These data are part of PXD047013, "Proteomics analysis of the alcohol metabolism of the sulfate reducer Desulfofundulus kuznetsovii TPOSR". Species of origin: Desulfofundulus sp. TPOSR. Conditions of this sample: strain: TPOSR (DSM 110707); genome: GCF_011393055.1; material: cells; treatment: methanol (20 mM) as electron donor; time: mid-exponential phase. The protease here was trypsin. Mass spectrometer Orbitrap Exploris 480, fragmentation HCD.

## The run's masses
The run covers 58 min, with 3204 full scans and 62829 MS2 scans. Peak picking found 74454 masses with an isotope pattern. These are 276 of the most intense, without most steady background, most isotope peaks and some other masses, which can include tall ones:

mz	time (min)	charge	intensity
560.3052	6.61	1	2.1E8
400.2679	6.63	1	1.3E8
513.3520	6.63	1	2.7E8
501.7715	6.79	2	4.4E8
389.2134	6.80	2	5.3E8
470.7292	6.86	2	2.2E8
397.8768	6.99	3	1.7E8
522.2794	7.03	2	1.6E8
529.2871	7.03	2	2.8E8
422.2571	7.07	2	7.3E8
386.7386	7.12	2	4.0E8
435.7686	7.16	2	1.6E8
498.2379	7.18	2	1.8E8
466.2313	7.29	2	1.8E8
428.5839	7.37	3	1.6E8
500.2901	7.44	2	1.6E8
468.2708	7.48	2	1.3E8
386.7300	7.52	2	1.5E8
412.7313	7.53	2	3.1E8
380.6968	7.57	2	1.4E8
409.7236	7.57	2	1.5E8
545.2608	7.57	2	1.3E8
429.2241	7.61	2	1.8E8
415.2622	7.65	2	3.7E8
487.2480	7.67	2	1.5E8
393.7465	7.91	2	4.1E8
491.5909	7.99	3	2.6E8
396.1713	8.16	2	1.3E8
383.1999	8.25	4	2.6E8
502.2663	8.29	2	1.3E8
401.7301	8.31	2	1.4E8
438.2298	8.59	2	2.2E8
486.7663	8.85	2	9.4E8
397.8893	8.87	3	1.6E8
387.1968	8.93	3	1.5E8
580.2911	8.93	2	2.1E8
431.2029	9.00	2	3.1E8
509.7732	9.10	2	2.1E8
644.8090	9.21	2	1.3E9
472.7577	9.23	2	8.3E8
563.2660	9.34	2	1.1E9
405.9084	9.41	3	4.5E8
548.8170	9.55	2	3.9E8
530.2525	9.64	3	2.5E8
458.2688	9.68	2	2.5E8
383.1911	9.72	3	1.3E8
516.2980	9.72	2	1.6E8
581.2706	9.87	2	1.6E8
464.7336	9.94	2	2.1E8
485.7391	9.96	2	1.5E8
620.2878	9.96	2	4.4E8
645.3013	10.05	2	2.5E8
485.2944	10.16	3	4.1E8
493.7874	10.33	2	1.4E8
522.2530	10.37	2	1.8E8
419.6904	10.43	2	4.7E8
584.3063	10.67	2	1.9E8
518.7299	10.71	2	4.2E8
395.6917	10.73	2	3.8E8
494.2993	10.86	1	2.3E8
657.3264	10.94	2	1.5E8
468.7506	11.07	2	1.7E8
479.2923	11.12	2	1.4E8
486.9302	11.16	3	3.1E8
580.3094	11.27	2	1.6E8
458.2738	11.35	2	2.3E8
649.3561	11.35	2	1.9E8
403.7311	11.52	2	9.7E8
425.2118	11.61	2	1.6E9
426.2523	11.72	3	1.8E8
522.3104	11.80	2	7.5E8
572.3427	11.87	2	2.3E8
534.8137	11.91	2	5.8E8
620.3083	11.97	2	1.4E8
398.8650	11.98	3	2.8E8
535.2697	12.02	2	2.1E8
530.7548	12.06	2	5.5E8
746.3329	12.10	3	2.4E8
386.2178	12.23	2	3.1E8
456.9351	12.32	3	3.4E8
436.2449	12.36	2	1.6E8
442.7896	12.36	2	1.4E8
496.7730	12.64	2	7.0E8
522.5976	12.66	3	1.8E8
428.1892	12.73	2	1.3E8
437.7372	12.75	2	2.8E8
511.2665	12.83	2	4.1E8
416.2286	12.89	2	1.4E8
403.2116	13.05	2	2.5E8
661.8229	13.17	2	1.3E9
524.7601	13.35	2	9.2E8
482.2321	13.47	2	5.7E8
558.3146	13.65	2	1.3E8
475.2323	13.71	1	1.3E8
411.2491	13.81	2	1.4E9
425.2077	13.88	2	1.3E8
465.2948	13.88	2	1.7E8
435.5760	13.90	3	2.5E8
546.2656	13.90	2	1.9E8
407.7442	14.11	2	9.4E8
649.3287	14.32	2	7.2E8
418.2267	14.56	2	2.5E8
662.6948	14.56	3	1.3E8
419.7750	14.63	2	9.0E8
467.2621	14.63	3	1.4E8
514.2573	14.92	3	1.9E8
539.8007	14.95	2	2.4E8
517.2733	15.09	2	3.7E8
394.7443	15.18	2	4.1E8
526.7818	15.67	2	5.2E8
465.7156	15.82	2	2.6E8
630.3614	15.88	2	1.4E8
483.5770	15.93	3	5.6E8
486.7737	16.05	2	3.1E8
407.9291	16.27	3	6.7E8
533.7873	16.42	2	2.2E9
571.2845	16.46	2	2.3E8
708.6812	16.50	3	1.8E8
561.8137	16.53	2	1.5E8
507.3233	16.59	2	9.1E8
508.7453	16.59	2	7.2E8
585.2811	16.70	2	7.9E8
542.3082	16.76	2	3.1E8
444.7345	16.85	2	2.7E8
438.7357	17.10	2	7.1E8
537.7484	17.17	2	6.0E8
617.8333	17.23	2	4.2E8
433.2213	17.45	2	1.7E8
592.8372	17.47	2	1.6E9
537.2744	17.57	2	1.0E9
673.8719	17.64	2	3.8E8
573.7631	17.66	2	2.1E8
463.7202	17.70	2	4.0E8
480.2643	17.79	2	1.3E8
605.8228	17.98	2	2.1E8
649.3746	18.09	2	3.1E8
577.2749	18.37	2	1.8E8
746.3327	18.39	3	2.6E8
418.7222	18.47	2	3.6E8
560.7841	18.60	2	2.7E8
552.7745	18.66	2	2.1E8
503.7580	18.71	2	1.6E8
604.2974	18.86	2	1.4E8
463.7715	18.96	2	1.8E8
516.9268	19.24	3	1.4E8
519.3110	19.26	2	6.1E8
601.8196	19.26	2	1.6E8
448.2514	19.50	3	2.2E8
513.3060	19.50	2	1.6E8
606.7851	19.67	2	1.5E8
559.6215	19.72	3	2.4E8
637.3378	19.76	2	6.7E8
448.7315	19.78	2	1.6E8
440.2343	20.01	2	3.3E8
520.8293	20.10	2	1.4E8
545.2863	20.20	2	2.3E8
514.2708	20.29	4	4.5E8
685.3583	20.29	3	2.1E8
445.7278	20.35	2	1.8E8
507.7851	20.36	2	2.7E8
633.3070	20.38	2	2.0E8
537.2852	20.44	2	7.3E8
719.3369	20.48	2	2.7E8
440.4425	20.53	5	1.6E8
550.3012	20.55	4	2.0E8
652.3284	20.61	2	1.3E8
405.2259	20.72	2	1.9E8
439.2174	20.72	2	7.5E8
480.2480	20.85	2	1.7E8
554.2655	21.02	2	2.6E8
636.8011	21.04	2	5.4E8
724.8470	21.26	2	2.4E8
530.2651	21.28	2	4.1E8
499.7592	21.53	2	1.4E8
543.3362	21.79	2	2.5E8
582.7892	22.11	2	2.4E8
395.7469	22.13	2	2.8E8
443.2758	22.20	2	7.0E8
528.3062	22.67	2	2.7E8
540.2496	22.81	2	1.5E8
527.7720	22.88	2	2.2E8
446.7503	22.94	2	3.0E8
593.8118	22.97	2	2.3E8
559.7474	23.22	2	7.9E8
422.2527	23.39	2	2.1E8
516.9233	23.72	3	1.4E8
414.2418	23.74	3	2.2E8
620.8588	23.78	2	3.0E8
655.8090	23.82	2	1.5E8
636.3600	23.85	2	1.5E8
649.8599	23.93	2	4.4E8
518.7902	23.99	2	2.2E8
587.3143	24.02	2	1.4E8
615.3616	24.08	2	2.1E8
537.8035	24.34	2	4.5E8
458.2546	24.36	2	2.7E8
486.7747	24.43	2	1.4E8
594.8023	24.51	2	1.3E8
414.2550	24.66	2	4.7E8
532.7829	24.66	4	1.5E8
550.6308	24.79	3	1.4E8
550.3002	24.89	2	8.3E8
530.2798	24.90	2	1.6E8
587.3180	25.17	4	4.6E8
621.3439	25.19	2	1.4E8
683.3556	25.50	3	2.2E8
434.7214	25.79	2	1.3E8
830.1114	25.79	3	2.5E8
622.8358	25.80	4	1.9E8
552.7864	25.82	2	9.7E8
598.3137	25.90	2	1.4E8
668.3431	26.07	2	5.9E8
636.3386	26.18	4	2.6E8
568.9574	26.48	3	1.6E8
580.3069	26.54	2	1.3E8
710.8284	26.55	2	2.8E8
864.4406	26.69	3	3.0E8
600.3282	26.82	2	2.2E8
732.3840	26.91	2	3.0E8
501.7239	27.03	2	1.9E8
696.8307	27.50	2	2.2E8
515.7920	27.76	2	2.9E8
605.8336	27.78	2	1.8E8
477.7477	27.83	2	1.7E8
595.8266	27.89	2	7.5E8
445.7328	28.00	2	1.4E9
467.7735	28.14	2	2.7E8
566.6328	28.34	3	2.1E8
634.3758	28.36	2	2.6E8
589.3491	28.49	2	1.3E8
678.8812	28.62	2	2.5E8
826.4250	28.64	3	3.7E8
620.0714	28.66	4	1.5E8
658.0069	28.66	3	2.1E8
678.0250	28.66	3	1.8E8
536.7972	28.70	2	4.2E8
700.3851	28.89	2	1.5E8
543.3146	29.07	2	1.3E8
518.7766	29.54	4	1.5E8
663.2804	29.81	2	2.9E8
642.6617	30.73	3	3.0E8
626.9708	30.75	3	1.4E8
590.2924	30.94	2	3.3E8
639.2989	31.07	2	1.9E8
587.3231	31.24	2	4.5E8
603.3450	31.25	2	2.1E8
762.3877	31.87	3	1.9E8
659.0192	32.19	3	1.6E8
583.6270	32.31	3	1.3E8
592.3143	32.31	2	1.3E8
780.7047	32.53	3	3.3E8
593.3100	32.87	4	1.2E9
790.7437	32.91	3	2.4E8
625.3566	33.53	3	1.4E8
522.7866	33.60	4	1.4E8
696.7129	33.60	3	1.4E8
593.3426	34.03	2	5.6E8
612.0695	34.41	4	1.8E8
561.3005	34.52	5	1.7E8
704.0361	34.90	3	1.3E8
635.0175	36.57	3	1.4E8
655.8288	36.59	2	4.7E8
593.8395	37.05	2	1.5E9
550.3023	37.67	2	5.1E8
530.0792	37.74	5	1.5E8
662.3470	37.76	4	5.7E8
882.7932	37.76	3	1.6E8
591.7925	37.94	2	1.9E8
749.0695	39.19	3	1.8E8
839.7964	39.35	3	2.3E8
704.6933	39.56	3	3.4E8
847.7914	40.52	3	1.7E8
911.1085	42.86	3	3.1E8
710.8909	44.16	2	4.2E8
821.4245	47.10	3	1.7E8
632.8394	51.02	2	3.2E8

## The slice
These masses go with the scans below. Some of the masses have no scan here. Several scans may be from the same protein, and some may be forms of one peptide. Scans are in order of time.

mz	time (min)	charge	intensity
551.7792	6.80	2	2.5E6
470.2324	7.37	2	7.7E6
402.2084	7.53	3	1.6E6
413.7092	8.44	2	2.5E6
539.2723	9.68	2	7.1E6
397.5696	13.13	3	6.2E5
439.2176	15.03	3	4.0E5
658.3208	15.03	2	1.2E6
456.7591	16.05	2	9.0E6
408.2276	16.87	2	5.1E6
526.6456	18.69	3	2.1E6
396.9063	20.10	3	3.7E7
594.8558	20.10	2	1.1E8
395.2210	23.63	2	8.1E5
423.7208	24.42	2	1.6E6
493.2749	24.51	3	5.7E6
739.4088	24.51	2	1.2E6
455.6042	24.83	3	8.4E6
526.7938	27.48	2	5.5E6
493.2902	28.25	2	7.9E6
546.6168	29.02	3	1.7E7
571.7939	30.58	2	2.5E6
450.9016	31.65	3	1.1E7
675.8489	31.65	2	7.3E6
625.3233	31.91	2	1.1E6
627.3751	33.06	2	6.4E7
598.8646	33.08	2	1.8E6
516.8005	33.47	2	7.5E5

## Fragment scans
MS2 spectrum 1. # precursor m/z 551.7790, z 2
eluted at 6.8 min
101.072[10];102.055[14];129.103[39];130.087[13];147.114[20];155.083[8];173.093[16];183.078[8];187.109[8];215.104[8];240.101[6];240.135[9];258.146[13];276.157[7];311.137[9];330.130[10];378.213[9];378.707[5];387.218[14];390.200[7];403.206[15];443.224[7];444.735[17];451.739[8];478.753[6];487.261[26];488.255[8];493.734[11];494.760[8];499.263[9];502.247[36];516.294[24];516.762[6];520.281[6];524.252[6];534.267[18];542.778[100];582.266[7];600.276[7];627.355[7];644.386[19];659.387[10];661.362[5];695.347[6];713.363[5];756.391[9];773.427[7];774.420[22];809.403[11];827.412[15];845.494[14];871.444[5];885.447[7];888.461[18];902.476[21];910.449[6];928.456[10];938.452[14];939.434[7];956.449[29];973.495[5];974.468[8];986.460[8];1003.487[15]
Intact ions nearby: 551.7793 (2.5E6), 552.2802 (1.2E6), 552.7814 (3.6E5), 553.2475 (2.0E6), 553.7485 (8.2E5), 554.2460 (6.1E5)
Assigned peaks:
- 542.778: prec-H2O++
- 129.103: y1-H2O
- 956.449: b8
- 487.261: y8++
- 774.420: y6
- 902.476: y7
- 147.114: y1
- 173.093: a2
- 827.412: b7
- 102.055: a1
- 258.146: y2-H2O
- 130.087: y1-NH3
- 809.403: b7-H2O
- 928.456: a8
- 659.387: y5
- 101.072: imm. Q
- 311.137: b3-H2O
- 499.263: internal DRLN
- 451.739: y7++
- 183.078: b2-H2O
- 443.224: y7-NH3++
- 885.447: y7-NH3
- 276.157: y2
- 939.434: b8-NH3
- 600.276: b5
- 582.266: b5-H2O
- 390.200: y3
- 695.347: b6-H2O
- 713.363: b6
- 378.707: y6-H2O++
Suggested sequence: EAQDRLNEK
Est. probability: 99%
Other candidates: -
Source protein: protein-glutamate O-methyltransferase (SAMN02745219_01561, A0A1M6FV83, Desulfofundulus thermosubterraneus)

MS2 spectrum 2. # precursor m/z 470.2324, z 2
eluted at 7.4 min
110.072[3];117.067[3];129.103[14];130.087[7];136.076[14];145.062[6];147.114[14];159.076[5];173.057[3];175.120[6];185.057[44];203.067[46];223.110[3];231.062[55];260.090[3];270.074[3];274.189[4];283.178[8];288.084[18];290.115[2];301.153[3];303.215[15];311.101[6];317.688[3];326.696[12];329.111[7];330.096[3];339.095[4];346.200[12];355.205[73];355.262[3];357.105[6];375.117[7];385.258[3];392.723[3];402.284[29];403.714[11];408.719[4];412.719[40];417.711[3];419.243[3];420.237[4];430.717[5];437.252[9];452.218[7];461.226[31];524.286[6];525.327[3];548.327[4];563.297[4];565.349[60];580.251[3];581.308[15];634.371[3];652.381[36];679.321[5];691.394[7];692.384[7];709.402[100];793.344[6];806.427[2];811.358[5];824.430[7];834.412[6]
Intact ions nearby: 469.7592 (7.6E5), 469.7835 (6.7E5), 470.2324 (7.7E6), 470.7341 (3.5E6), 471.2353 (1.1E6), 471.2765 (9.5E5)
Assigned peaks:
- 709.402: y6
- 355.205: y6++
- 565.349: y4
- 231.062: b2
- 203.067: a2
- 412.719: y7++
- 652.381: y5
- 461.226: prec-H2O++
- 402.284: y3
- 288.084: b3
- 303.215: y2
- 129.103: y1-H2O
- 136.076: imm. Y
- 147.114: y1
- 326.696: y5++
- 346.200: y6-H2O++
- 403.714: y7-H2O++
- 283.178: y4++
- 130.087: y1-NH3
- 375.117: b4
- 824.430: y7
- 691.394: y6-H2O
- 145.062: internal GS
- 357.105: b4-H2O
- 793.344: b7
- 548.327: y4-NH3
- 634.371: y5-H2O
- 385.258: y3-NH3
- 173.057: internal DG
- 317.688: y5-H2O++
- 270.074: b3-H2O
- 117.067: internal GS-CO
- 260.090: a3
- 419.243: internal YVR
- 806.427: y7-H2O
Suggested sequence: DDGSYVRK
Est. probability: 99%
Other candidates: -
Source protein: Ferredoxin--NADP+ reductase (SAMN02745219_02205, A0A1M6I5J4, Desulfofundulus thermosubterraneus)

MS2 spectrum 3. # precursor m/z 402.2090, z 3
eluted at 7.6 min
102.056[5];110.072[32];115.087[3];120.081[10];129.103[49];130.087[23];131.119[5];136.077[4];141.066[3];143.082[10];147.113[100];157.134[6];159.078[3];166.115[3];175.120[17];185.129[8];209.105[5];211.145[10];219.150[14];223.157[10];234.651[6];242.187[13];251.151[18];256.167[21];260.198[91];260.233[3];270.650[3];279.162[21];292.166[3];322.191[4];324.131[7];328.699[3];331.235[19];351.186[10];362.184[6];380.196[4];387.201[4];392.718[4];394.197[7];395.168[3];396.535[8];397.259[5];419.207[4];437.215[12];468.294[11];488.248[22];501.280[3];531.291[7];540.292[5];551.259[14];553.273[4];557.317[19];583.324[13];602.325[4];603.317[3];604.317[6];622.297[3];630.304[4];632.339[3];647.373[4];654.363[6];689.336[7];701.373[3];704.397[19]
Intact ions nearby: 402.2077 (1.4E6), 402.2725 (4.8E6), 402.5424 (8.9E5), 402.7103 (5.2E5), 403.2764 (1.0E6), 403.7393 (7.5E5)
Assigned peaks:
- 147.113: y1
- 260.198: y2
- 129.103: y1-H2O
- 110.072: imm. H
- 130.087: y1-NH3
- 251.151: b2
- 551.259: b5
- 242.187: y2-H2O
- 583.324: y5
- 437.215: b4
- 468.294: y4
- 223.157: a2
- 396.535: prec-NH3+++
- 324.131: internal DAH
- 234.651: y4++
- 654.363: y6
- 362.184: b3-H2O
- 102.056: imm. E
- 209.105: internal AH
- 397.259: y3
- 322.191: internal AHI
- 380.196: b3
- 419.207: b4-H2O
- 395.168: internal ADAH
- 622.297: b6
- 292.166: y5++
Suggested sequence: HLEGNADAHIK
Est. probability: 99%
Other candidates: -
Source protein: Secondary thiamine-phosphate synthase enzyme (SAMN02745219_03077, A0A1M6L7W2, Desulfofundulus thermosubterraneus)

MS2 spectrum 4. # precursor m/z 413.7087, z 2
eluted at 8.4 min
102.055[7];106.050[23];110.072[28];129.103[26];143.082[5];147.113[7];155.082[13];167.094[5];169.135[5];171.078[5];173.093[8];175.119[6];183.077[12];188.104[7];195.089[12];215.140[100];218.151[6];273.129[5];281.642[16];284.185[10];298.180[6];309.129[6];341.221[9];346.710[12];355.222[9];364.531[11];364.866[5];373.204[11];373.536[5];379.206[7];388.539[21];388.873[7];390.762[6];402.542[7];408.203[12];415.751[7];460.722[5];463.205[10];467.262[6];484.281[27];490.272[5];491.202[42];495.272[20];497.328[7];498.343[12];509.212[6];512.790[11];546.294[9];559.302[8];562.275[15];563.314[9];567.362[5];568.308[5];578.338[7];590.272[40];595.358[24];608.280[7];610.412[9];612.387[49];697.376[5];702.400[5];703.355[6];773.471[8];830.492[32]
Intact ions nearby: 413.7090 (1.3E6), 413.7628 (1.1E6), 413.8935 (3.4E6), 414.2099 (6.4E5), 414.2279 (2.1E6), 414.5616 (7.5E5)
Assigned peaks:
- 491.202: b5-H2O
- 590.272: b6-H2O
- 110.072: imm. H
- 106.050: y1
- 183.077: b2-H2O
- 173.093: a2
- 102.055: a1
- 608.280: b6
- 703.355: b7-H2O
- 509.212: b5
- 309.129: internal GNH
- 697.376: y7
Suggested sequence: EAGNHVIS
Est. probability: 95%
Other candidates: -
Source protein: Ferredoxin--NADP+ reductase (SAMN02745219_02205, A0A1M6I5J4, Desulfofundulus thermosubterraneus)

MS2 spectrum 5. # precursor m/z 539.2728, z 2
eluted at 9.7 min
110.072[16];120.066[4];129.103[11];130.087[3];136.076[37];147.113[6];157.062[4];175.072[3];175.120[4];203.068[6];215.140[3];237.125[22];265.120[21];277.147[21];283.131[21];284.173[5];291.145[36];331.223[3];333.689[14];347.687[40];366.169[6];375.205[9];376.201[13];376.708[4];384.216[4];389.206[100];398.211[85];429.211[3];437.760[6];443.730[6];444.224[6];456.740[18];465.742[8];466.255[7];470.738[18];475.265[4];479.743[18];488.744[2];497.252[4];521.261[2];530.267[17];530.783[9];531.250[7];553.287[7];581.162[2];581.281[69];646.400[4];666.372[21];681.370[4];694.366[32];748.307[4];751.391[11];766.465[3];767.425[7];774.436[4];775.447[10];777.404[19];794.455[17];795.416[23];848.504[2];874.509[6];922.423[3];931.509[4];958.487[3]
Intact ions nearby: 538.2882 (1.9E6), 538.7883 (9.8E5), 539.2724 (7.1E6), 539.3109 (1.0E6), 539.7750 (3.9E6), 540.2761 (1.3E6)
Assigned peaks:
- 389.206: b7-H2O++
- 398.211: b7++
- 581.281: b5
- 347.687: b6++
- 136.076: imm. Y
- 291.145: b5++
- 694.366: b6
- 795.416: b7
- 666.372: a6
- 283.131: y2
- 265.120: y2-H2O
- 777.404: b7-H2O
- 470.738: b8-H2O++
- 479.743: b8++
- 530.267: prec-H2O++
- 110.072: imm. H
- 767.425: a7
- 553.287: a5
- 444.224: b4
- 366.169: y3-H2O
- 120.066: y1
- 215.140: internal LT
- 958.487: b8
Suggested sequence: ARESHLTYT
Est. probability: 95%
Other candidates: -
Source protein: Uncharacterized conserved protein, DUF1015 family (SAMN02745219_02445, A0A1M6IWM8, Desulfofundulus thermosubterraneus)

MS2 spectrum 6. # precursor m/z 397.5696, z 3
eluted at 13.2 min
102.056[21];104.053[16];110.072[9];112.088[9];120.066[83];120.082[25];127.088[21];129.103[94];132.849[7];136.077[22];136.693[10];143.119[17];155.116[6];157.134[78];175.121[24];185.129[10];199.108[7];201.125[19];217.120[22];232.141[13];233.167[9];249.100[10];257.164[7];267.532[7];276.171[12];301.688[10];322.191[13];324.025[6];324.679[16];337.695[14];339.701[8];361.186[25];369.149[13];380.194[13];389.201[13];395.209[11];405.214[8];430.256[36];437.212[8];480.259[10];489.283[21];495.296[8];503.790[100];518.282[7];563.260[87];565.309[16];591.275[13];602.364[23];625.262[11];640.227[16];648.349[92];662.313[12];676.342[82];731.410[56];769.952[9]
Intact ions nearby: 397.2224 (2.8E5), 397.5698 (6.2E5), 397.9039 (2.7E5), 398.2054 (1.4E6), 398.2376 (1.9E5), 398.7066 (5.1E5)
Assigned peaks:
- 503.790: y8++
- 157.134: a2
- 731.410: y6
- 430.256: y7++
- 361.186: y3
- 120.082: imm. F
- 175.121: y1
- 602.364: y5
- 102.056: imm. E
- 489.283: y4
- 232.141: y2
- 185.129: b2
- 301.688: y5++
- 112.088: imm. R-NH3
- 405.214: internal FKE
Suggested sequence: AIFKEIKEGR
Est. probability: 99%
Other candidates: -
Source protein: succinate dehydrogenase (SAMN02745219_00429, A0A1M6BKN0, Desulfofundulus thermosubterraneus)

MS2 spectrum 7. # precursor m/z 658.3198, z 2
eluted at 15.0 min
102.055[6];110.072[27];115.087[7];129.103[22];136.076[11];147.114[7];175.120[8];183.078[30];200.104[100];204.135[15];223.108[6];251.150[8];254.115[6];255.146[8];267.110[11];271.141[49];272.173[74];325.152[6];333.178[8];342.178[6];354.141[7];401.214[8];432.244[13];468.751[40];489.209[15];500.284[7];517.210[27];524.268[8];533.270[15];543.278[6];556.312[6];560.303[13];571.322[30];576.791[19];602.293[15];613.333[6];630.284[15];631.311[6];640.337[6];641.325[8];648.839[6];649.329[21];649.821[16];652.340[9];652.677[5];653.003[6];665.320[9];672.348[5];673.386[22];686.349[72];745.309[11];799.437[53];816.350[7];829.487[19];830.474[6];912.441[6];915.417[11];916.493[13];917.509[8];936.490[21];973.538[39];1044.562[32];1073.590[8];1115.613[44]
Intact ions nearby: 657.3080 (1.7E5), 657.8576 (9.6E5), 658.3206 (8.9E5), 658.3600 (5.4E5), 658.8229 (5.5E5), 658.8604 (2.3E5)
Assigned peaks:
- 272.173: y2
- 686.349: y6
- 799.437: y7
- 468.751: y8++
- 571.322: y5
- 110.072: imm. H
- 517.210: b4
- 936.490: y8
- 576.791: y10++
- 489.209: a4
- 602.293: a5
- 533.270: y9++
- 630.284: b5
- 136.076: imm. Y
- 267.110: internal EH
- 915.417: b8
- 745.309: b6
- 401.214: y3
- 251.150: internal HL
- 175.120: y1
- 524.268: y9-H2O++
- 255.146: y2-NH3
- 816.350: b7
- 354.141: internal SEH
- 500.284: y4
- 102.055: imm. E
- 223.108: a2
Suggested sequence: YSEHLDAVEPR
Est. probability: 99%
Other candidates: -
Source protein: Endonuclease MutS2 (mutS2, A0A1M6F579, Desulfofundulus thermosubterraneus)
Further peaks fit a co-eluting peptide: AQAAGSGVIQVEGK/2 at m/z 657.86, with y1 147.114, b2 200.104, y2 204.135, b3 271.141, y3 333.178, b4 342.178, y4 432.244, y5 560.303, y6 673.386, y10 973.538, y12 1115.613

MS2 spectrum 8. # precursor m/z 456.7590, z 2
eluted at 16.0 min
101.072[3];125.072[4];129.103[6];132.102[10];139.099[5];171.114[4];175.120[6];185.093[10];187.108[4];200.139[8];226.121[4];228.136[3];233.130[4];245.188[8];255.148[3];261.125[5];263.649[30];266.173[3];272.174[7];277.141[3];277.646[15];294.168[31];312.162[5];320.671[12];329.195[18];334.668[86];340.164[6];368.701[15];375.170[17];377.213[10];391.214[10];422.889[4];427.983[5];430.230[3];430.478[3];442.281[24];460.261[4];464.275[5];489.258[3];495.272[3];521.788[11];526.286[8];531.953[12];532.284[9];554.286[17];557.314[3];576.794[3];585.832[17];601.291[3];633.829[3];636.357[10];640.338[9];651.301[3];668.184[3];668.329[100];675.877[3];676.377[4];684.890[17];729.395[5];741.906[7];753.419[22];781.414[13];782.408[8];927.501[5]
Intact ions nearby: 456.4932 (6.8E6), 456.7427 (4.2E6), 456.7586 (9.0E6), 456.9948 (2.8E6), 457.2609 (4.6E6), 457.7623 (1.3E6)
Assigned peaks:
- 668.329: b5
- 334.668: b5++
- 294.168: b2
- 753.419: a6
- 554.286: b4
- 375.170: internal PYN
- 277.646: b4++
- 781.414: b6
- 132.102: y1
- 640.338: a5
- 200.139: internal NI-CO
- 245.188: y2
- 261.125: internal PY
- 233.130: internal PY-CO
- 277.141: b2-NH3
- 228.136: internal NI
- 651.301: b5-NH3
- 266.173: a2
Suggested sequence: RHPYNII
Est. probability: 95%
Other candidates: -
Source protein: Uncharacterized conserved protein, DUF1015 family (SAMN02745219_02445, A0A1M6IWM8, Desulfofundulus thermosubterraneus)

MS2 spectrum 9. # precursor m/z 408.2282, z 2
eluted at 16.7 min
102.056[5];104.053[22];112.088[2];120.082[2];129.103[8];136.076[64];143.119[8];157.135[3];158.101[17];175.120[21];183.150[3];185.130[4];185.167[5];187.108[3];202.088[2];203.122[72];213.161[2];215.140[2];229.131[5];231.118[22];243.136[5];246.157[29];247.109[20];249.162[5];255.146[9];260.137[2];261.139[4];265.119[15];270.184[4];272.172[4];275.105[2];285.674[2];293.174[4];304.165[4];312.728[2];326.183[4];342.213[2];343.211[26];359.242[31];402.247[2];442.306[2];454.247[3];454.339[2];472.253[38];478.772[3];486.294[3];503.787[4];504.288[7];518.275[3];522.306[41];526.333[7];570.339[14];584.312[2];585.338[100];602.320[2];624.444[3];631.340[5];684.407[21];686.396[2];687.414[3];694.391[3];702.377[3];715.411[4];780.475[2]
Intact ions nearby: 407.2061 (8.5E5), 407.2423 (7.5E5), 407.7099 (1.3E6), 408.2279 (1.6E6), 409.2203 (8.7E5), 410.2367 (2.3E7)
Assigned peaks:
- 585.338: y5
- 203.122: a2
- 472.253: y4
- 343.211: y3
- 104.053: imm. M
- 231.118: b2
- 684.407: y6
- 175.120: y1
- 255.146: y2-NH3
- 185.167: internal VI-CO
- 243.136: internal IE
- 102.056: imm. E
- 293.174: y5++
- 272.172: y2
- 454.247: y4-H2O
- 215.140: internal IE-CO
- 213.161: internal VI
- 112.088: imm. R-NH3
Suggested sequence: MVIEAPR
Est. probability: 99%
Other candidates: -
Source protein: Ferredoxin--NADP+ reductase (SAMN02745219_02205, A0A1M6I5J4, Desulfofundulus thermosubterraneus)

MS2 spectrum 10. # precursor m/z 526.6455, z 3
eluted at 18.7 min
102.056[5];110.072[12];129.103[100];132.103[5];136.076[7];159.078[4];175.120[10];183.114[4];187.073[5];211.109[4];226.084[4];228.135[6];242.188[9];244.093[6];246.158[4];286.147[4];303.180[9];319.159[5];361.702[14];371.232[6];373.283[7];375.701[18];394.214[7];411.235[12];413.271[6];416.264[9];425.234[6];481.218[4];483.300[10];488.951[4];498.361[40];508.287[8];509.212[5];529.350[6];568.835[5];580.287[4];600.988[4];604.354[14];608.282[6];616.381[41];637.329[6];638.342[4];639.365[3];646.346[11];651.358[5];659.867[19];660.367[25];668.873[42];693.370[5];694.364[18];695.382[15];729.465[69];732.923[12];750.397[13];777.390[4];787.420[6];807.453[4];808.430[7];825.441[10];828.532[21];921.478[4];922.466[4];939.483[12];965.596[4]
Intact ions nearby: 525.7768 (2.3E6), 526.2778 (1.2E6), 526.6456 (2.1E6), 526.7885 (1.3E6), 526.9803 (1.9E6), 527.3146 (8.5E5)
Assigned peaks:
- 729.465: y7
- 668.873: y13++
- 616.381: y6
- 660.367: y13-NH3++
- 828.532: y8
- 659.867: y13-H2O++
- 375.701: b7++
- 604.354: y12++
- 750.397: b7
- 110.072: imm. H
- 732.923: y14++
- 175.120: y1
- 483.300: y9++
- 416.264: y4
- 242.188: b2
- 303.180: y3
- 529.350: y5
- 425.234: b8++
- 371.232: b3
- 102.056: imm. E
- 568.835: y11++
- 488.951: y14+++
- 246.158: y2
- 965.596: y9
Suggested sequence: LKEAGNHVISIIGAR
Est. probability: 99%
Other candidates: -
Source protein: Ferredoxin--NADP+ reductase (SAMN02745219_02205, A0A1M6I5J4, Desulfofundulus thermosubterraneus)

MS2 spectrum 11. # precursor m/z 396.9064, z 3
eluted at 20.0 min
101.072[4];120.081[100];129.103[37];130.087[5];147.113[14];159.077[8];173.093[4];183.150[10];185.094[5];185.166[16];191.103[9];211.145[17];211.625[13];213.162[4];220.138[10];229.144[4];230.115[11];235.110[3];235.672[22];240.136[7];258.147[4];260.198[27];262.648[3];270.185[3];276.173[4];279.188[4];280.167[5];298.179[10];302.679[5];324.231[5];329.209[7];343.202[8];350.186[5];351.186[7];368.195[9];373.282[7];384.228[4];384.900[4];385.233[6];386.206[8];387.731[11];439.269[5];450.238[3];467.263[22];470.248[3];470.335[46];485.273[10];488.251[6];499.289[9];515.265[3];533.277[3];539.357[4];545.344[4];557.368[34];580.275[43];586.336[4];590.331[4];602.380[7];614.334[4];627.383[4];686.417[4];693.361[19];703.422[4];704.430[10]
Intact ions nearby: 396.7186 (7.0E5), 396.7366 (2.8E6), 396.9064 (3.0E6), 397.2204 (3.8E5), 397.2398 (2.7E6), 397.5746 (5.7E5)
Assigned peaks:
- 120.081: imm. F
- 470.335: y4
- 129.103: y1-H2O
- 557.368: y5
- 260.198: y2
- 235.672: y4++
- 467.263: b4-H2O
- 211.145: internal PI
- 147.113: y1
- 298.179: internal SPI
- 704.430: y6
- 183.150: internal PI-CO
- 485.273: b4
- 368.195: b3-H2O
- 386.206: b3
- 240.136: b2-H2O
- 373.282: y3
- 351.186: b6-H2O++
- 324.231: internal PII
- 185.094: b3-NH3++
- 280.167: internal SPI-H2O
- 130.087: y1-NH3
- 101.072: imm. Q
- 279.188: y5++
- 614.334: b5-H2O
- 258.147: b2
- 539.357: y5-H2O
- 270.185: y5-H2O++
- 235.110: internal FS
Suggested sequence: EKQVFSPIIK
Est. probability: 99%
Other candidates: -
Source protein: Ferredoxin--NADP+ reductase (SAMN02745219_02205, A0A1M6I5J4, Desulfofundulus thermosubterraneus)

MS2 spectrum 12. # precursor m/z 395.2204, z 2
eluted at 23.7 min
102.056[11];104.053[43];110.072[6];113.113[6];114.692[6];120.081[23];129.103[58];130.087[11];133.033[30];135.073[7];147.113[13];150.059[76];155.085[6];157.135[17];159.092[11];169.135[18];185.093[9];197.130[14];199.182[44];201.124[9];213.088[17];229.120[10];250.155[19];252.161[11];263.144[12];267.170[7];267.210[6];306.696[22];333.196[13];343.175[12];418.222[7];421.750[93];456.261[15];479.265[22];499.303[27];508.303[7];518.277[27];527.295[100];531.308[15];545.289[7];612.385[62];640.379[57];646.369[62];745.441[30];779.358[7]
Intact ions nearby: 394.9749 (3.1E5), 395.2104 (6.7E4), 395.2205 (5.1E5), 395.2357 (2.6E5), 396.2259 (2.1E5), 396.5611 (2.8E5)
Assigned peaks:
- 527.295: b5
- 150.059: y1
- 612.385: a6
- 640.379: b6
- 104.053: imm. M
- 499.303: a5
- 456.261: b4
- 343.175: b3
- 263.144: y2
Suggested sequence: ADRLALM
Est. probability: 90%
Other candidates: -
Source protein: a variant or close relative of Uncharacterized conserved protein, DUF1015 family (SAMN02745219_02445, A0A1M6IWM8, Desulfofundulus thermosubterraneus)

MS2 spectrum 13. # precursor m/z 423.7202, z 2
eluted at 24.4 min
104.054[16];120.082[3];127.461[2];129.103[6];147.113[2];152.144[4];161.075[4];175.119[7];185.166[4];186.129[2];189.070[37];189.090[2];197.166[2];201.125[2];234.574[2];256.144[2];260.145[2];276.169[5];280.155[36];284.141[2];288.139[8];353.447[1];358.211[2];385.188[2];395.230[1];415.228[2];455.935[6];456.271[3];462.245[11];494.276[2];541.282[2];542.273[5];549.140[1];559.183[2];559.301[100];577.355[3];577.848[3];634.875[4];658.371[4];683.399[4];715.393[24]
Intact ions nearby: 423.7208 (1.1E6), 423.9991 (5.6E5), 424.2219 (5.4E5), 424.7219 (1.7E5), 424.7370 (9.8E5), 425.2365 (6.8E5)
Assigned peaks:
- 559.301: y4
- 189.070: b2
- 280.155: y4++
- 715.393: y6
- 104.054: imm. M
- 462.245: y3
- 288.139: b3
- 175.119: y1
- 542.273: y4-NH3
- 276.169: y2
- 658.371: y5
- 161.075: a2
- 284.141: internal PW
- 256.144: internal PW-CO
- 260.145: a3
- 385.188: b4
Suggested sequence: MGVPWTR
Est. probability: 99%
Other candidates: -
Source protein: succinate dehydrogenase (SAMN02745219_00429, A0A1M6BKN0, Desulfofundulus thermosubterraneus)

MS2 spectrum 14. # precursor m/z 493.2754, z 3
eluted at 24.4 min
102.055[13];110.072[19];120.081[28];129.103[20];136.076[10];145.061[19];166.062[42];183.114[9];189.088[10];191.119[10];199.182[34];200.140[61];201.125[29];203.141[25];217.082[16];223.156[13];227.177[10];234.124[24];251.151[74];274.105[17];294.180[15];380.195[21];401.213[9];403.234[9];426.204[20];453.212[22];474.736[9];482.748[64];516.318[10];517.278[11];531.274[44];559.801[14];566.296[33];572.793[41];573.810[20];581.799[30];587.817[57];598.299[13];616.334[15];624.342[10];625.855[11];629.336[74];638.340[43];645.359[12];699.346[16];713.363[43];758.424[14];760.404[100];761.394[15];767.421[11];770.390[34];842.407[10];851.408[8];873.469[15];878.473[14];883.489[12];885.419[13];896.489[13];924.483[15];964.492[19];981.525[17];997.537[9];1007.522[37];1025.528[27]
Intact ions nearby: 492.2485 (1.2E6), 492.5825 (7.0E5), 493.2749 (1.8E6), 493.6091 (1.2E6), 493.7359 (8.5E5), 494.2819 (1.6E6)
Assigned peaks:
- 251.151: b2
- 629.336: b11-H2O++
- 482.748: b8++
- 587.817: b10++
- 531.274: b9++
- 638.340: b11++
- 203.141: y2
- 380.195: b3
- 426.204: b7++
- 964.492: b8
- 110.072: imm. H
- 102.055: imm. E
- 223.156: a2
- 851.408: b7
Suggested sequence: IHEEGERIPLTIA
Est. probability: 99%
Other candidates: -
Source protein: Ferredoxin--NADP+ reductase (SAMN02745219_02205, A0A1M6I5J4, Desulfofundulus thermosubterraneus)

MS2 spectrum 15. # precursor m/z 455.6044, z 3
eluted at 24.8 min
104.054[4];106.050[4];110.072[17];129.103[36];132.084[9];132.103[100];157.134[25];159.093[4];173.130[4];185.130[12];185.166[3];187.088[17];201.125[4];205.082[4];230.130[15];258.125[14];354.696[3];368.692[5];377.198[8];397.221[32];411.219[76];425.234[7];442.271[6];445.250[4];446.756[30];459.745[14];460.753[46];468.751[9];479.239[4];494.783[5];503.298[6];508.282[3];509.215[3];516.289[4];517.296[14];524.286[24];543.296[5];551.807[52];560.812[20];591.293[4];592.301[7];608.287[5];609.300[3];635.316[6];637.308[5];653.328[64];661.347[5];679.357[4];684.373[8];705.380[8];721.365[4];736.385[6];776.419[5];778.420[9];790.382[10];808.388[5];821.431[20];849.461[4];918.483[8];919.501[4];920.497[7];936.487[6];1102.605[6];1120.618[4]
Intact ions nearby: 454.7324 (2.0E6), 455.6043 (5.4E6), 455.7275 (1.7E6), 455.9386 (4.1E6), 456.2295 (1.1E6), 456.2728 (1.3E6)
Assigned peaks:
- 132.103: y1
- 411.219: b8++
- 551.807: b11-H2O++
- 460.753: b9++
- 157.134: a2
- 821.431: b8
- 560.812: b11++
- 110.072: imm. H
- 517.296: b10++
- 185.130: b2
- 684.373: b7
- 920.497: b9
- 442.271: b4
- 1102.605: b11-H2O
- 173.130: internal IS-CO
- 1120.618: b11
- 201.125: internal IS
Suggested sequence: ALKEAGNHVISII
Est. probability: 99%
Other candidates: -
Source protein: Ferredoxin--NADP+ reductase (SAMN02745219_02205, A0A1M6I5J4, Desulfofundulus thermosubterraneus)

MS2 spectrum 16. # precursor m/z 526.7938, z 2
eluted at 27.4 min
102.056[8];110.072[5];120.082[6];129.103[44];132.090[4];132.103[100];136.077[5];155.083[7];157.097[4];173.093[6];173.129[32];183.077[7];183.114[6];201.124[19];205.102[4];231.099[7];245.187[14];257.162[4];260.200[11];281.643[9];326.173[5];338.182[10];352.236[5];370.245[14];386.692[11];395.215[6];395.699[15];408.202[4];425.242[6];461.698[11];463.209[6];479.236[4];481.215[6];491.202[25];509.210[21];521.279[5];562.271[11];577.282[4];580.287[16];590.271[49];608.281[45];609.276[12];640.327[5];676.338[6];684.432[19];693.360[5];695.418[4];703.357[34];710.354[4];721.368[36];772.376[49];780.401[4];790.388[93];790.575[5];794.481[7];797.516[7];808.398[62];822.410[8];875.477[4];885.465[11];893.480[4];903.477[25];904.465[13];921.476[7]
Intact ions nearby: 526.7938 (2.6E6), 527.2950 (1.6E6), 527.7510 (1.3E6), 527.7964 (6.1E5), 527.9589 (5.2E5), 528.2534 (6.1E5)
Compared with scan 15, this peptide measures about 312.22 Da lighter. Shared peaks include scan 15's y1. Shifted by that mass: scan 15's b8 to 509.210 (b5 here), b9 to 608.281 (b6 here), b11 to 808.398 (b8 here).
Assigned peaks:
- 132.103: y1
- 790.388: b8-H2O
- 808.398: b8
- 590.271: b6-H2O
- 608.281: b6
- 721.368: b7
- 703.357: b7-H2O
- 173.129: internal IS-CO
- 491.202: b5-H2O
- 903.477: b9-H2O
- 509.210: b5
- 201.124: internal IS
- 580.287: a6
- 395.699: b8-H2O++
- 245.187: y2
- 102.056: a1
- 921.476: b9
- 183.077: b2-H2O
- 173.093: a2
- 481.215: a5
- 183.114: internal IS-H2O
- 110.072: imm. H
- 408.202: internal GNHV
- 780.401: a8
Suggested sequence: EAGNHVISII
Est. probability: 99%
Other candidates: -
Source protein: Ferredoxin--NADP+ reductase (SAMN02745219_02205, A0A1M6I5J4, Desulfofundulus thermosubterraneus)

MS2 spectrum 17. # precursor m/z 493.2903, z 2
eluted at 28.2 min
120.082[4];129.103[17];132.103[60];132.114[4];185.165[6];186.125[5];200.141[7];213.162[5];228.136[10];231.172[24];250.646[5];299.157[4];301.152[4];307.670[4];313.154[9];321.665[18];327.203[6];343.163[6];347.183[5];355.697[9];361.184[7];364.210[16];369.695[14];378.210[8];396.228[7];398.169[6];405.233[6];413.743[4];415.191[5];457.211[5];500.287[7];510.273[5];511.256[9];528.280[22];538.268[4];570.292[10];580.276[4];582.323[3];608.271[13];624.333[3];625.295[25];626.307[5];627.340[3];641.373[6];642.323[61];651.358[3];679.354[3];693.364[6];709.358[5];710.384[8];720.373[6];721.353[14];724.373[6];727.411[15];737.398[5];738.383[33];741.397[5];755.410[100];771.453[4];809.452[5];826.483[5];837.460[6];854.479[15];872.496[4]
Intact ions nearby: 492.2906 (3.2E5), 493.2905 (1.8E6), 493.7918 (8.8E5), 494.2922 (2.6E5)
Assigned peaks:
- 755.410: b7
- 642.323: b6
- 132.103: y1
- 738.383: b7-NH3
- 625.295: b6-NH3
- 231.172: y2
- 528.280: b5
- 321.665: b6++
- 854.479: b8
- 727.411: a7
- 369.695: b7-NH3++
- 228.136: internal NI
- 511.256: b5-NH3
- 313.154: b6-NH3++
- 378.210: b7++
- 500.287: a5
- 200.141: internal NI-CO
- 327.203: internal NLV
- 837.460: b8-NH3
- 343.163: internal DNI
- 398.169: b4-NH3
- 415.191: b4
- 826.483: a8
- 737.398: b7-H2O
- 186.125: b2
- 213.162: y2-H2O
- 510.273: b5-H2O
- 301.152: b3
Suggested sequence: GKDNINLVL
Est. probability: 99%
Other candidates: -
Source protein: Ferredoxin--NADP+ reductase (SAMN02745219_02205, A0A1M6I5J4, Desulfofundulus thermosubterraneus)

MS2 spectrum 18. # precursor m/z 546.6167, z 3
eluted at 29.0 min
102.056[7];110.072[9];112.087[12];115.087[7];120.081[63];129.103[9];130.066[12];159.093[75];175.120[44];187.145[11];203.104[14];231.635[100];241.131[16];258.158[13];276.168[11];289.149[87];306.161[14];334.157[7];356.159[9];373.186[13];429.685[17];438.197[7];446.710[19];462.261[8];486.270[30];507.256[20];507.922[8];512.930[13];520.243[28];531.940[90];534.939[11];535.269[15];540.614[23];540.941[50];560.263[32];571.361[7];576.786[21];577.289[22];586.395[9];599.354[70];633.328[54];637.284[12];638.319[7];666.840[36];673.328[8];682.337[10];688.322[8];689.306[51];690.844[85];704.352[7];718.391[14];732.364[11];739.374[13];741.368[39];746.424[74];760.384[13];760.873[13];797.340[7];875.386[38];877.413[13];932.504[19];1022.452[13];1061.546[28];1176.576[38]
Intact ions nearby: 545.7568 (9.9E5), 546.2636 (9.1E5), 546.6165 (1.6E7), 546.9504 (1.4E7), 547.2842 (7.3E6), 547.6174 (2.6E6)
Assigned peaks:
- 231.635: y3++
- 289.149: y4++
- 690.844: y10++
- 159.093: imm. W
- 746.424: b6
- 599.354: b5
- 120.081: imm. F
- 633.328: y9++
- 689.306: y5-NH3
- 540.941: prec-NH3+++
- 175.120: y1
- 1176.576: b9
- 875.386: y6-NH3
- 666.840: b10++
- 560.263: y4-NH3
- 486.270: b4
- 520.243: y7++
- 1061.546: b8
- 540.614: prec-H2O+++
- 577.289: y4
- 576.786: y8++
- 932.504: b7
- 446.710: y6++
- 241.131: b2-NH3
- 306.161: y2
- 258.158: b2
- 760.384: y11-NH3++
- 1022.452: y7-NH3
- 373.186: b3
- 512.930: y11+++
- 112.087: imm. R-NH3
- 732.364: b11++
- 682.337: y10-NH3++
- 356.159: b3-NH3
- 688.322: y5-H2O
- 462.261: y3
- 571.361: a5
- 102.056: imm. E
- 334.157: internal FW
- 438.197: y6-NH3++
Suggested sequence: TRDLLFWEDRMR
Est. probability: 99%
Other candidates: -
Source protein: Ferredoxin--NADP+ reductase (SAMN02745219_02205, A0A1M6I5J4, Desulfofundulus thermosubterraneus)

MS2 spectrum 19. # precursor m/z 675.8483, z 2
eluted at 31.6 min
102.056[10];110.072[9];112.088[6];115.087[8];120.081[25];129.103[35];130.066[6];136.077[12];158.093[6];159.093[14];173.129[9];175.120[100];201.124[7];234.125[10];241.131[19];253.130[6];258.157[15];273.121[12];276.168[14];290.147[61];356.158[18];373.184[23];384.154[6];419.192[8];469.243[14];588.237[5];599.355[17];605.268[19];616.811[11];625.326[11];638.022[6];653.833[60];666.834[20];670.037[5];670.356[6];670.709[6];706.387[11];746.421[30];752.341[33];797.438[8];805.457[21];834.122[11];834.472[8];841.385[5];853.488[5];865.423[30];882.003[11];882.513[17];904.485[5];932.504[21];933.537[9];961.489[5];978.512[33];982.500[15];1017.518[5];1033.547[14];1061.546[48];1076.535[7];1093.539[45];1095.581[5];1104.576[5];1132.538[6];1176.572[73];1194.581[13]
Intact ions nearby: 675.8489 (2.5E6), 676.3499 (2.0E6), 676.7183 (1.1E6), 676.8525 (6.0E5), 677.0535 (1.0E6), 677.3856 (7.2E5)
Against scan 18, the neutral mass is about 287.15 Da lighter. The peaks in common include scan 18's b2, b3, b5, b6, b7, b8, b9 and y1. Moved by the same mass: scan 18's y4 to 290.147 (y2 here).
Assigned peaks:
- 175.120: y1
- 1176.572: b9
- 290.147: y2
- 1061.546: b8
- 1093.539: y8
- 752.341: y5
- 978.512: y7
- 746.421: b6
- 865.423: y6
- 120.081: imm. F
- 373.184: b3
- 932.504: b7
- 666.834: prec-H2O++
- 241.131: b2-NH3
- 605.268: y4
- 356.158: b3-NH3
- 599.355: b5
- 258.157: b2
- 159.093: imm. W
- 1033.547: a8
- 469.243: b4-NH3
- 273.121: y2-NH3
- 616.811: y9-NH3++
- 625.326: y9++
- 102.056: imm. E
- 419.192: y3
- 112.088: imm. R-NH3
- 158.093: y1-NH3
- 588.237: y4-NH3
- 961.489: y7-NH3
Suggested sequence: TRDLLFWEDR
Est. probability: 99%
Other candidates: -
Source protein: Ferredoxin--NADP+ reductase (SAMN02745219_02205, A0A1M6I5J4, Desulfofundulus thermosubterraneus)

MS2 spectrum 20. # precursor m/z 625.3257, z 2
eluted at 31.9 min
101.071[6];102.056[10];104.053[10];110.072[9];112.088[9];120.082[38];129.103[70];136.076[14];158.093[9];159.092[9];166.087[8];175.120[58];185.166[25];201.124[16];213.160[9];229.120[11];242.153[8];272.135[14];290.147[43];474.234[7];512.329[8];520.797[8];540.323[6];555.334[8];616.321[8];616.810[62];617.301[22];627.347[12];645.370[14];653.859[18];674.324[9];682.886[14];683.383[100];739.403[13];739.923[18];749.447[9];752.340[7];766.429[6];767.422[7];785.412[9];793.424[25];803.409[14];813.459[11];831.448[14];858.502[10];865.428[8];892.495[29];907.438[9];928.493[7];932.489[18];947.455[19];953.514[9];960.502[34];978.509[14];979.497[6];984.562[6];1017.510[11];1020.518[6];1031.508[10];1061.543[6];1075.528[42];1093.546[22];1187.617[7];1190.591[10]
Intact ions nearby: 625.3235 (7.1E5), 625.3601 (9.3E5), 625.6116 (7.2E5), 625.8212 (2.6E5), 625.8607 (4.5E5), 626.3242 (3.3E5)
Compared with scan 19, this peptide measures about 101.05 Da lighter. The peaks in common include scan 19's y1, y2, y5, y6, y7 and y8. Shifted by that mass: scan 19's b3 to 272.135 (b2 here), b6 to 645.370 (b5 here), b7 to 831.448 (b6 here), b8 to 960.502 (b7 here), b9 to 1075.528 (b8 here).
Assigned peaks:
- 616.810: prec-NH3++
- 175.120: y1
- 290.147: y2
- 1075.528: b8
- 120.082: imm. F
- 960.502: b7
- 1093.546: y8
- 645.370: b5
- 831.448: b6
- 272.135: b2
- 978.509: y7
- 813.459: b6-H2O
- 102.056: imm. E
- 112.088: imm. R-NH3
- 159.092: imm. W
- 158.093: y1-NH3
- 616.321: prec-H2O++
- 865.428: y6
- 752.340: y5
Suggested sequence: RDLLFWEDR
Est. probability: 99%
Other candidates: -
Source protein: Ferredoxin--NADP+ reductase (SAMN02745219_02205, A0A1M6I5J4, Desulfofundulus thermosubterraneus)

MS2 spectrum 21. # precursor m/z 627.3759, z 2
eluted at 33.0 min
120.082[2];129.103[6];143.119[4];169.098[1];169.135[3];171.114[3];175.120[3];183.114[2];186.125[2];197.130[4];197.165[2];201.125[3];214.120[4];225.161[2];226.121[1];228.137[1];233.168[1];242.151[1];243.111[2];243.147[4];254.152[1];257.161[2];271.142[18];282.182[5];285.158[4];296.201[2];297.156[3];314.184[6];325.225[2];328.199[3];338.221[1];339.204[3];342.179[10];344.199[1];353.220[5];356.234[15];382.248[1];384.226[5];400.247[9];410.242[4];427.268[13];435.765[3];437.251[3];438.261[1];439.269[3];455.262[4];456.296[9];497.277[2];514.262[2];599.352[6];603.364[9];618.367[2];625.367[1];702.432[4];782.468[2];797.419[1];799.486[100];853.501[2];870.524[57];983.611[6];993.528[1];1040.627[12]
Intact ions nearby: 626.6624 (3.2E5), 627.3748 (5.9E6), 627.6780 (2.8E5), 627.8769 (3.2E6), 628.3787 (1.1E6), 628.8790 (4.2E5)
Assigned peaks:
- 799.486: y7
- 870.524: y8
- 271.142: b4
- 356.234: a5
- 427.268: a6
- 1040.627: y10
- 400.247: y7++
- 456.296: y4
- 603.364: y5
- 983.611: y9
- 384.226: b5
- 282.182: internal IAP
- 455.262: b6
- 243.147: a4
- 214.120: b3
- 702.432: y6
- 143.119: internal GI-CO
- 197.130: internal PV
- 437.251: b6-H2O
- 435.765: y8++
- 169.135: internal PV-CO
- 171.114: internal GI
- 439.269: y4-NH3
- 339.204: internal GIAP
- 175.120: y1
- 120.082: imm. F
- 186.125: a3
- 853.501: y8-NH3
- 618.367: prec-H2O++
- 169.098: internal AP
- 344.199: internal PVF
- 242.151: internal GIA
Suggested sequence: GGVGIAPVFPIAR
Est. probability: 99%
Other candidates: -
Source protein: Ferredoxin--NADP+ reductase (SAMN02745219_02205, A0A1M6I5J4, Desulfofundulus thermosubterraneus)

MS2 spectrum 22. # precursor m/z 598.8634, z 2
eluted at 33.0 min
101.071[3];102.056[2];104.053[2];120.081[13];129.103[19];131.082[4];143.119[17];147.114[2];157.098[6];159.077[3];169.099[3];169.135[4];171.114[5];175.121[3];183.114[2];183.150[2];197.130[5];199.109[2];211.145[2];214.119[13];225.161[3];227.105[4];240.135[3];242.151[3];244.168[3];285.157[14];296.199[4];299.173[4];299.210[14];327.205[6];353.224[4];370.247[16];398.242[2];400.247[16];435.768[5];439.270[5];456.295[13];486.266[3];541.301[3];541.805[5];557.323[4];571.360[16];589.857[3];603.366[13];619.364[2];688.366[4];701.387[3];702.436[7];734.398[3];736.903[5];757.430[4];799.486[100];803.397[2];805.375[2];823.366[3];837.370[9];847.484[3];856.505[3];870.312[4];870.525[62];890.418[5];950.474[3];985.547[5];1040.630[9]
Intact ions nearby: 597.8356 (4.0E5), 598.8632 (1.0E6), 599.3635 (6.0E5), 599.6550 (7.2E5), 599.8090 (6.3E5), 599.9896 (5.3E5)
Against scan 21, this peptide measures about 57.03 Da lighter. The two peak together, so the shorter may have broken off the longer in the ion source. Shared peaks include scan 21's y4, y5, y6, y7, y7++, y8, y8++ and y10. Shifted by that mass: scan 21's b3 to 157.098 (b2 here), b4 to 214.119 (b3 here), b5 to 327.205 (b4 here), b6 to 398.242 (b5 here).
Assigned peaks:
- 799.486: y7
- 870.525: y8
- 129.103: a2
- 143.119: internal GI-CO
- 370.247: a5
- 400.247: y7++
- 299.210: a4
- 456.295: y4
- 120.081: imm. F
- 214.119: b3
- 603.366: y5
- 1040.630: y10
- 702.436: y6
- 157.098: b2
- 327.205: b4
- 171.114: internal GI
- 197.130: internal PV
- 435.768: y8++
- 439.270: y4-NH3
- 169.135: internal PV-CO
- 175.121: y1
- 589.857: prec-H2O++
- 242.151: internal GIA
- 169.099: internal AP
- 398.242: b5
- 183.150: internal PI-CO
- 211.145: internal PI
Suggested sequence: GVGIAPVFPIAR
Est. probability: 99%
Other candidates: -
Source protein: Ferredoxin--NADP+ reductase (SAMN02745219_02205, A0A1M6I5J4, Desulfofundulus thermosubterraneus)

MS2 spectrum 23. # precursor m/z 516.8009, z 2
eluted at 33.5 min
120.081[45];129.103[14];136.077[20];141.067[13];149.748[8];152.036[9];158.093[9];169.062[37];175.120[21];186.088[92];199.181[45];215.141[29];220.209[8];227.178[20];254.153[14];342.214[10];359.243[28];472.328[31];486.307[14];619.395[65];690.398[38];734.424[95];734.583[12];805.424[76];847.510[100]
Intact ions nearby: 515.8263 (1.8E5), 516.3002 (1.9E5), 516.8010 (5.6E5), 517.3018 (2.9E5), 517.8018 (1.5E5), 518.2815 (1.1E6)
Assigned peaks:
- 847.510: y7
- 734.424: y6
- 186.088: b2
- 619.395: y5
- 199.181: internal IL-CO
- 120.081: imm. F
- 169.062: b2-NH3
- 472.328: y4
- 359.243: y3
- 175.120: y1
- 227.178: internal IL
- 342.214: y3-NH3
- 158.093: a2
Suggested sequence: GQLDFILAR
Est. probability: 99%
Other candidates: -
Source protein: Endonuclease MutS2 (mutS2, A0A1M6F579, Desulfofundulus thermosubterraneus)

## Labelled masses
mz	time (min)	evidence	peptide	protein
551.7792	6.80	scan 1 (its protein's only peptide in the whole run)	EAQDRLNEK	protein-glutamate O-methyltransferase (A0A1M6FV83) (rests on one peptide)
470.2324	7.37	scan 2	DDGSYVRK	Ferredoxin--NADP+ reductase (A0A1M6I5J4)
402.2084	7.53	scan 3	HLEGNADAHIK	Secondary thiamine-phosphate synthase enzyme (A0A1M6L7W2)
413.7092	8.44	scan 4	EAGNHVIS	Ferredoxin--NADP+ reductase (A0A1M6I5J4)
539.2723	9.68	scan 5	ARESHLTYT	Uncharacterized conserved protein, DUF1015 family (A0A1M6IWM8)
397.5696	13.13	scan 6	AIFKEIKEGR	succinate dehydrogenase (A0A1M6BKN0)
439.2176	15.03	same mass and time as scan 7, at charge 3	YSEHLDAVEPR	mutS2
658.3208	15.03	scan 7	YSEHLDAVEPR	mutS2
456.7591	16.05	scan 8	RHPYNII	Uncharacterized conserved protein, DUF1015 family (A0A1M6IWM8)
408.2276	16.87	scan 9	MVIEAPR	Ferredoxin--NADP+ reductase (A0A1M6I5J4)
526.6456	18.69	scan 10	LKEAGNHVISIIGAR	Ferredoxin--NADP+ reductase (A0A1M6I5J4)
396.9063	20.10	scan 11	EKQVFSPIIK	Ferredoxin--NADP+ reductase (A0A1M6I5J4)
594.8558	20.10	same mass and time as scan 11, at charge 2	EKQVFSPIIK	Ferredoxin--NADP+ reductase (A0A1M6I5J4)
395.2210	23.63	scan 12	ADRLALM	a variant or close relative of Uncharacterized conserved protein, DUF1015 family (A0A1M6IWM8)
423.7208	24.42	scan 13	MGVPWTR	succinate dehydrogenase (A0A1M6BKN0)
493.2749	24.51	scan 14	IHEEGERIPLTIA	Ferredoxin--NADP+ reductase (A0A1M6I5J4)
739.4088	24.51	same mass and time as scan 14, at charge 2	IHEEGERIPLTIA	Ferredoxin--NADP+ reductase (A0A1M6I5J4)
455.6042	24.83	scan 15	ALKEAGNHVISII	Ferredoxin--NADP+ reductase (A0A1M6I5J4)
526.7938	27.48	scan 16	EAGNHVISII	Ferredoxin--NADP+ reductase (A0A1M6I5J4)
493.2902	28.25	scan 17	GKDNINLVL	Ferredoxin--NADP+ reductase (A0A1M6I5J4)
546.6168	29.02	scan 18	TRDLLFWEDRMR	Ferredoxin--NADP+ reductase (A0A1M6I5J4)
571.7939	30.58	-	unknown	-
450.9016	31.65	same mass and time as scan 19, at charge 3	TRDLLFWEDR	Ferredoxin--NADP+ reductase (A0A1M6I5J4)
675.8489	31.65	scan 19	TRDLLFWEDR	Ferredoxin--NADP+ reductase (A0A1M6I5J4)
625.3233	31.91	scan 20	RDLLFWEDR	Ferredoxin--NADP+ reductase (A0A1M6I5J4)
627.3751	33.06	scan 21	GGVGIAPVFPIAR	Ferredoxin--NADP+ reductase (A0A1M6I5J4)
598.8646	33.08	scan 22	GVGIAPVFPIAR	Ferredoxin--NADP+ reductase (A0A1M6I5J4)
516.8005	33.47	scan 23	GQLDFILAR	mutS2

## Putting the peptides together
- Scans 2, 4, 9, 10, 11, 14, 15, 16, 17, 18, 19, 20, 21 and 22: 14 peptides of Ferredoxin--NADP+ reductase (SAMN02745219_02205, A0A1M6I5J4, Desulfofundulus thermosubterraneus). These scans cover residues 6-15, 17-23, 38-50, 106-146, 157-164 and 179-187 of its 283 residues.
- Scans 5, 8 and 12: 3 peptides of Uncharacterized conserved protein, DUF1015 family (SAMN02745219_02445, A0A1M6IWM8, Desulfofundulus thermosubterraneus) or of its close relatives.
- Scans 6 and 13: 2 peptides of succinate dehydrogenase (SAMN02745219_00429, A0A1M6BKN0, Desulfofundulus thermosubterraneus). These scans cover residues 95-101 and 277-286 of its 560 residues.
- Scans 7 and 23: 2 peptides of Endonuclease MutS2 (mutS2, A0A1M6F579, Desulfofundulus thermosubterraneus). These scans cover residues 329-337 and 340-350 of its 843 residues.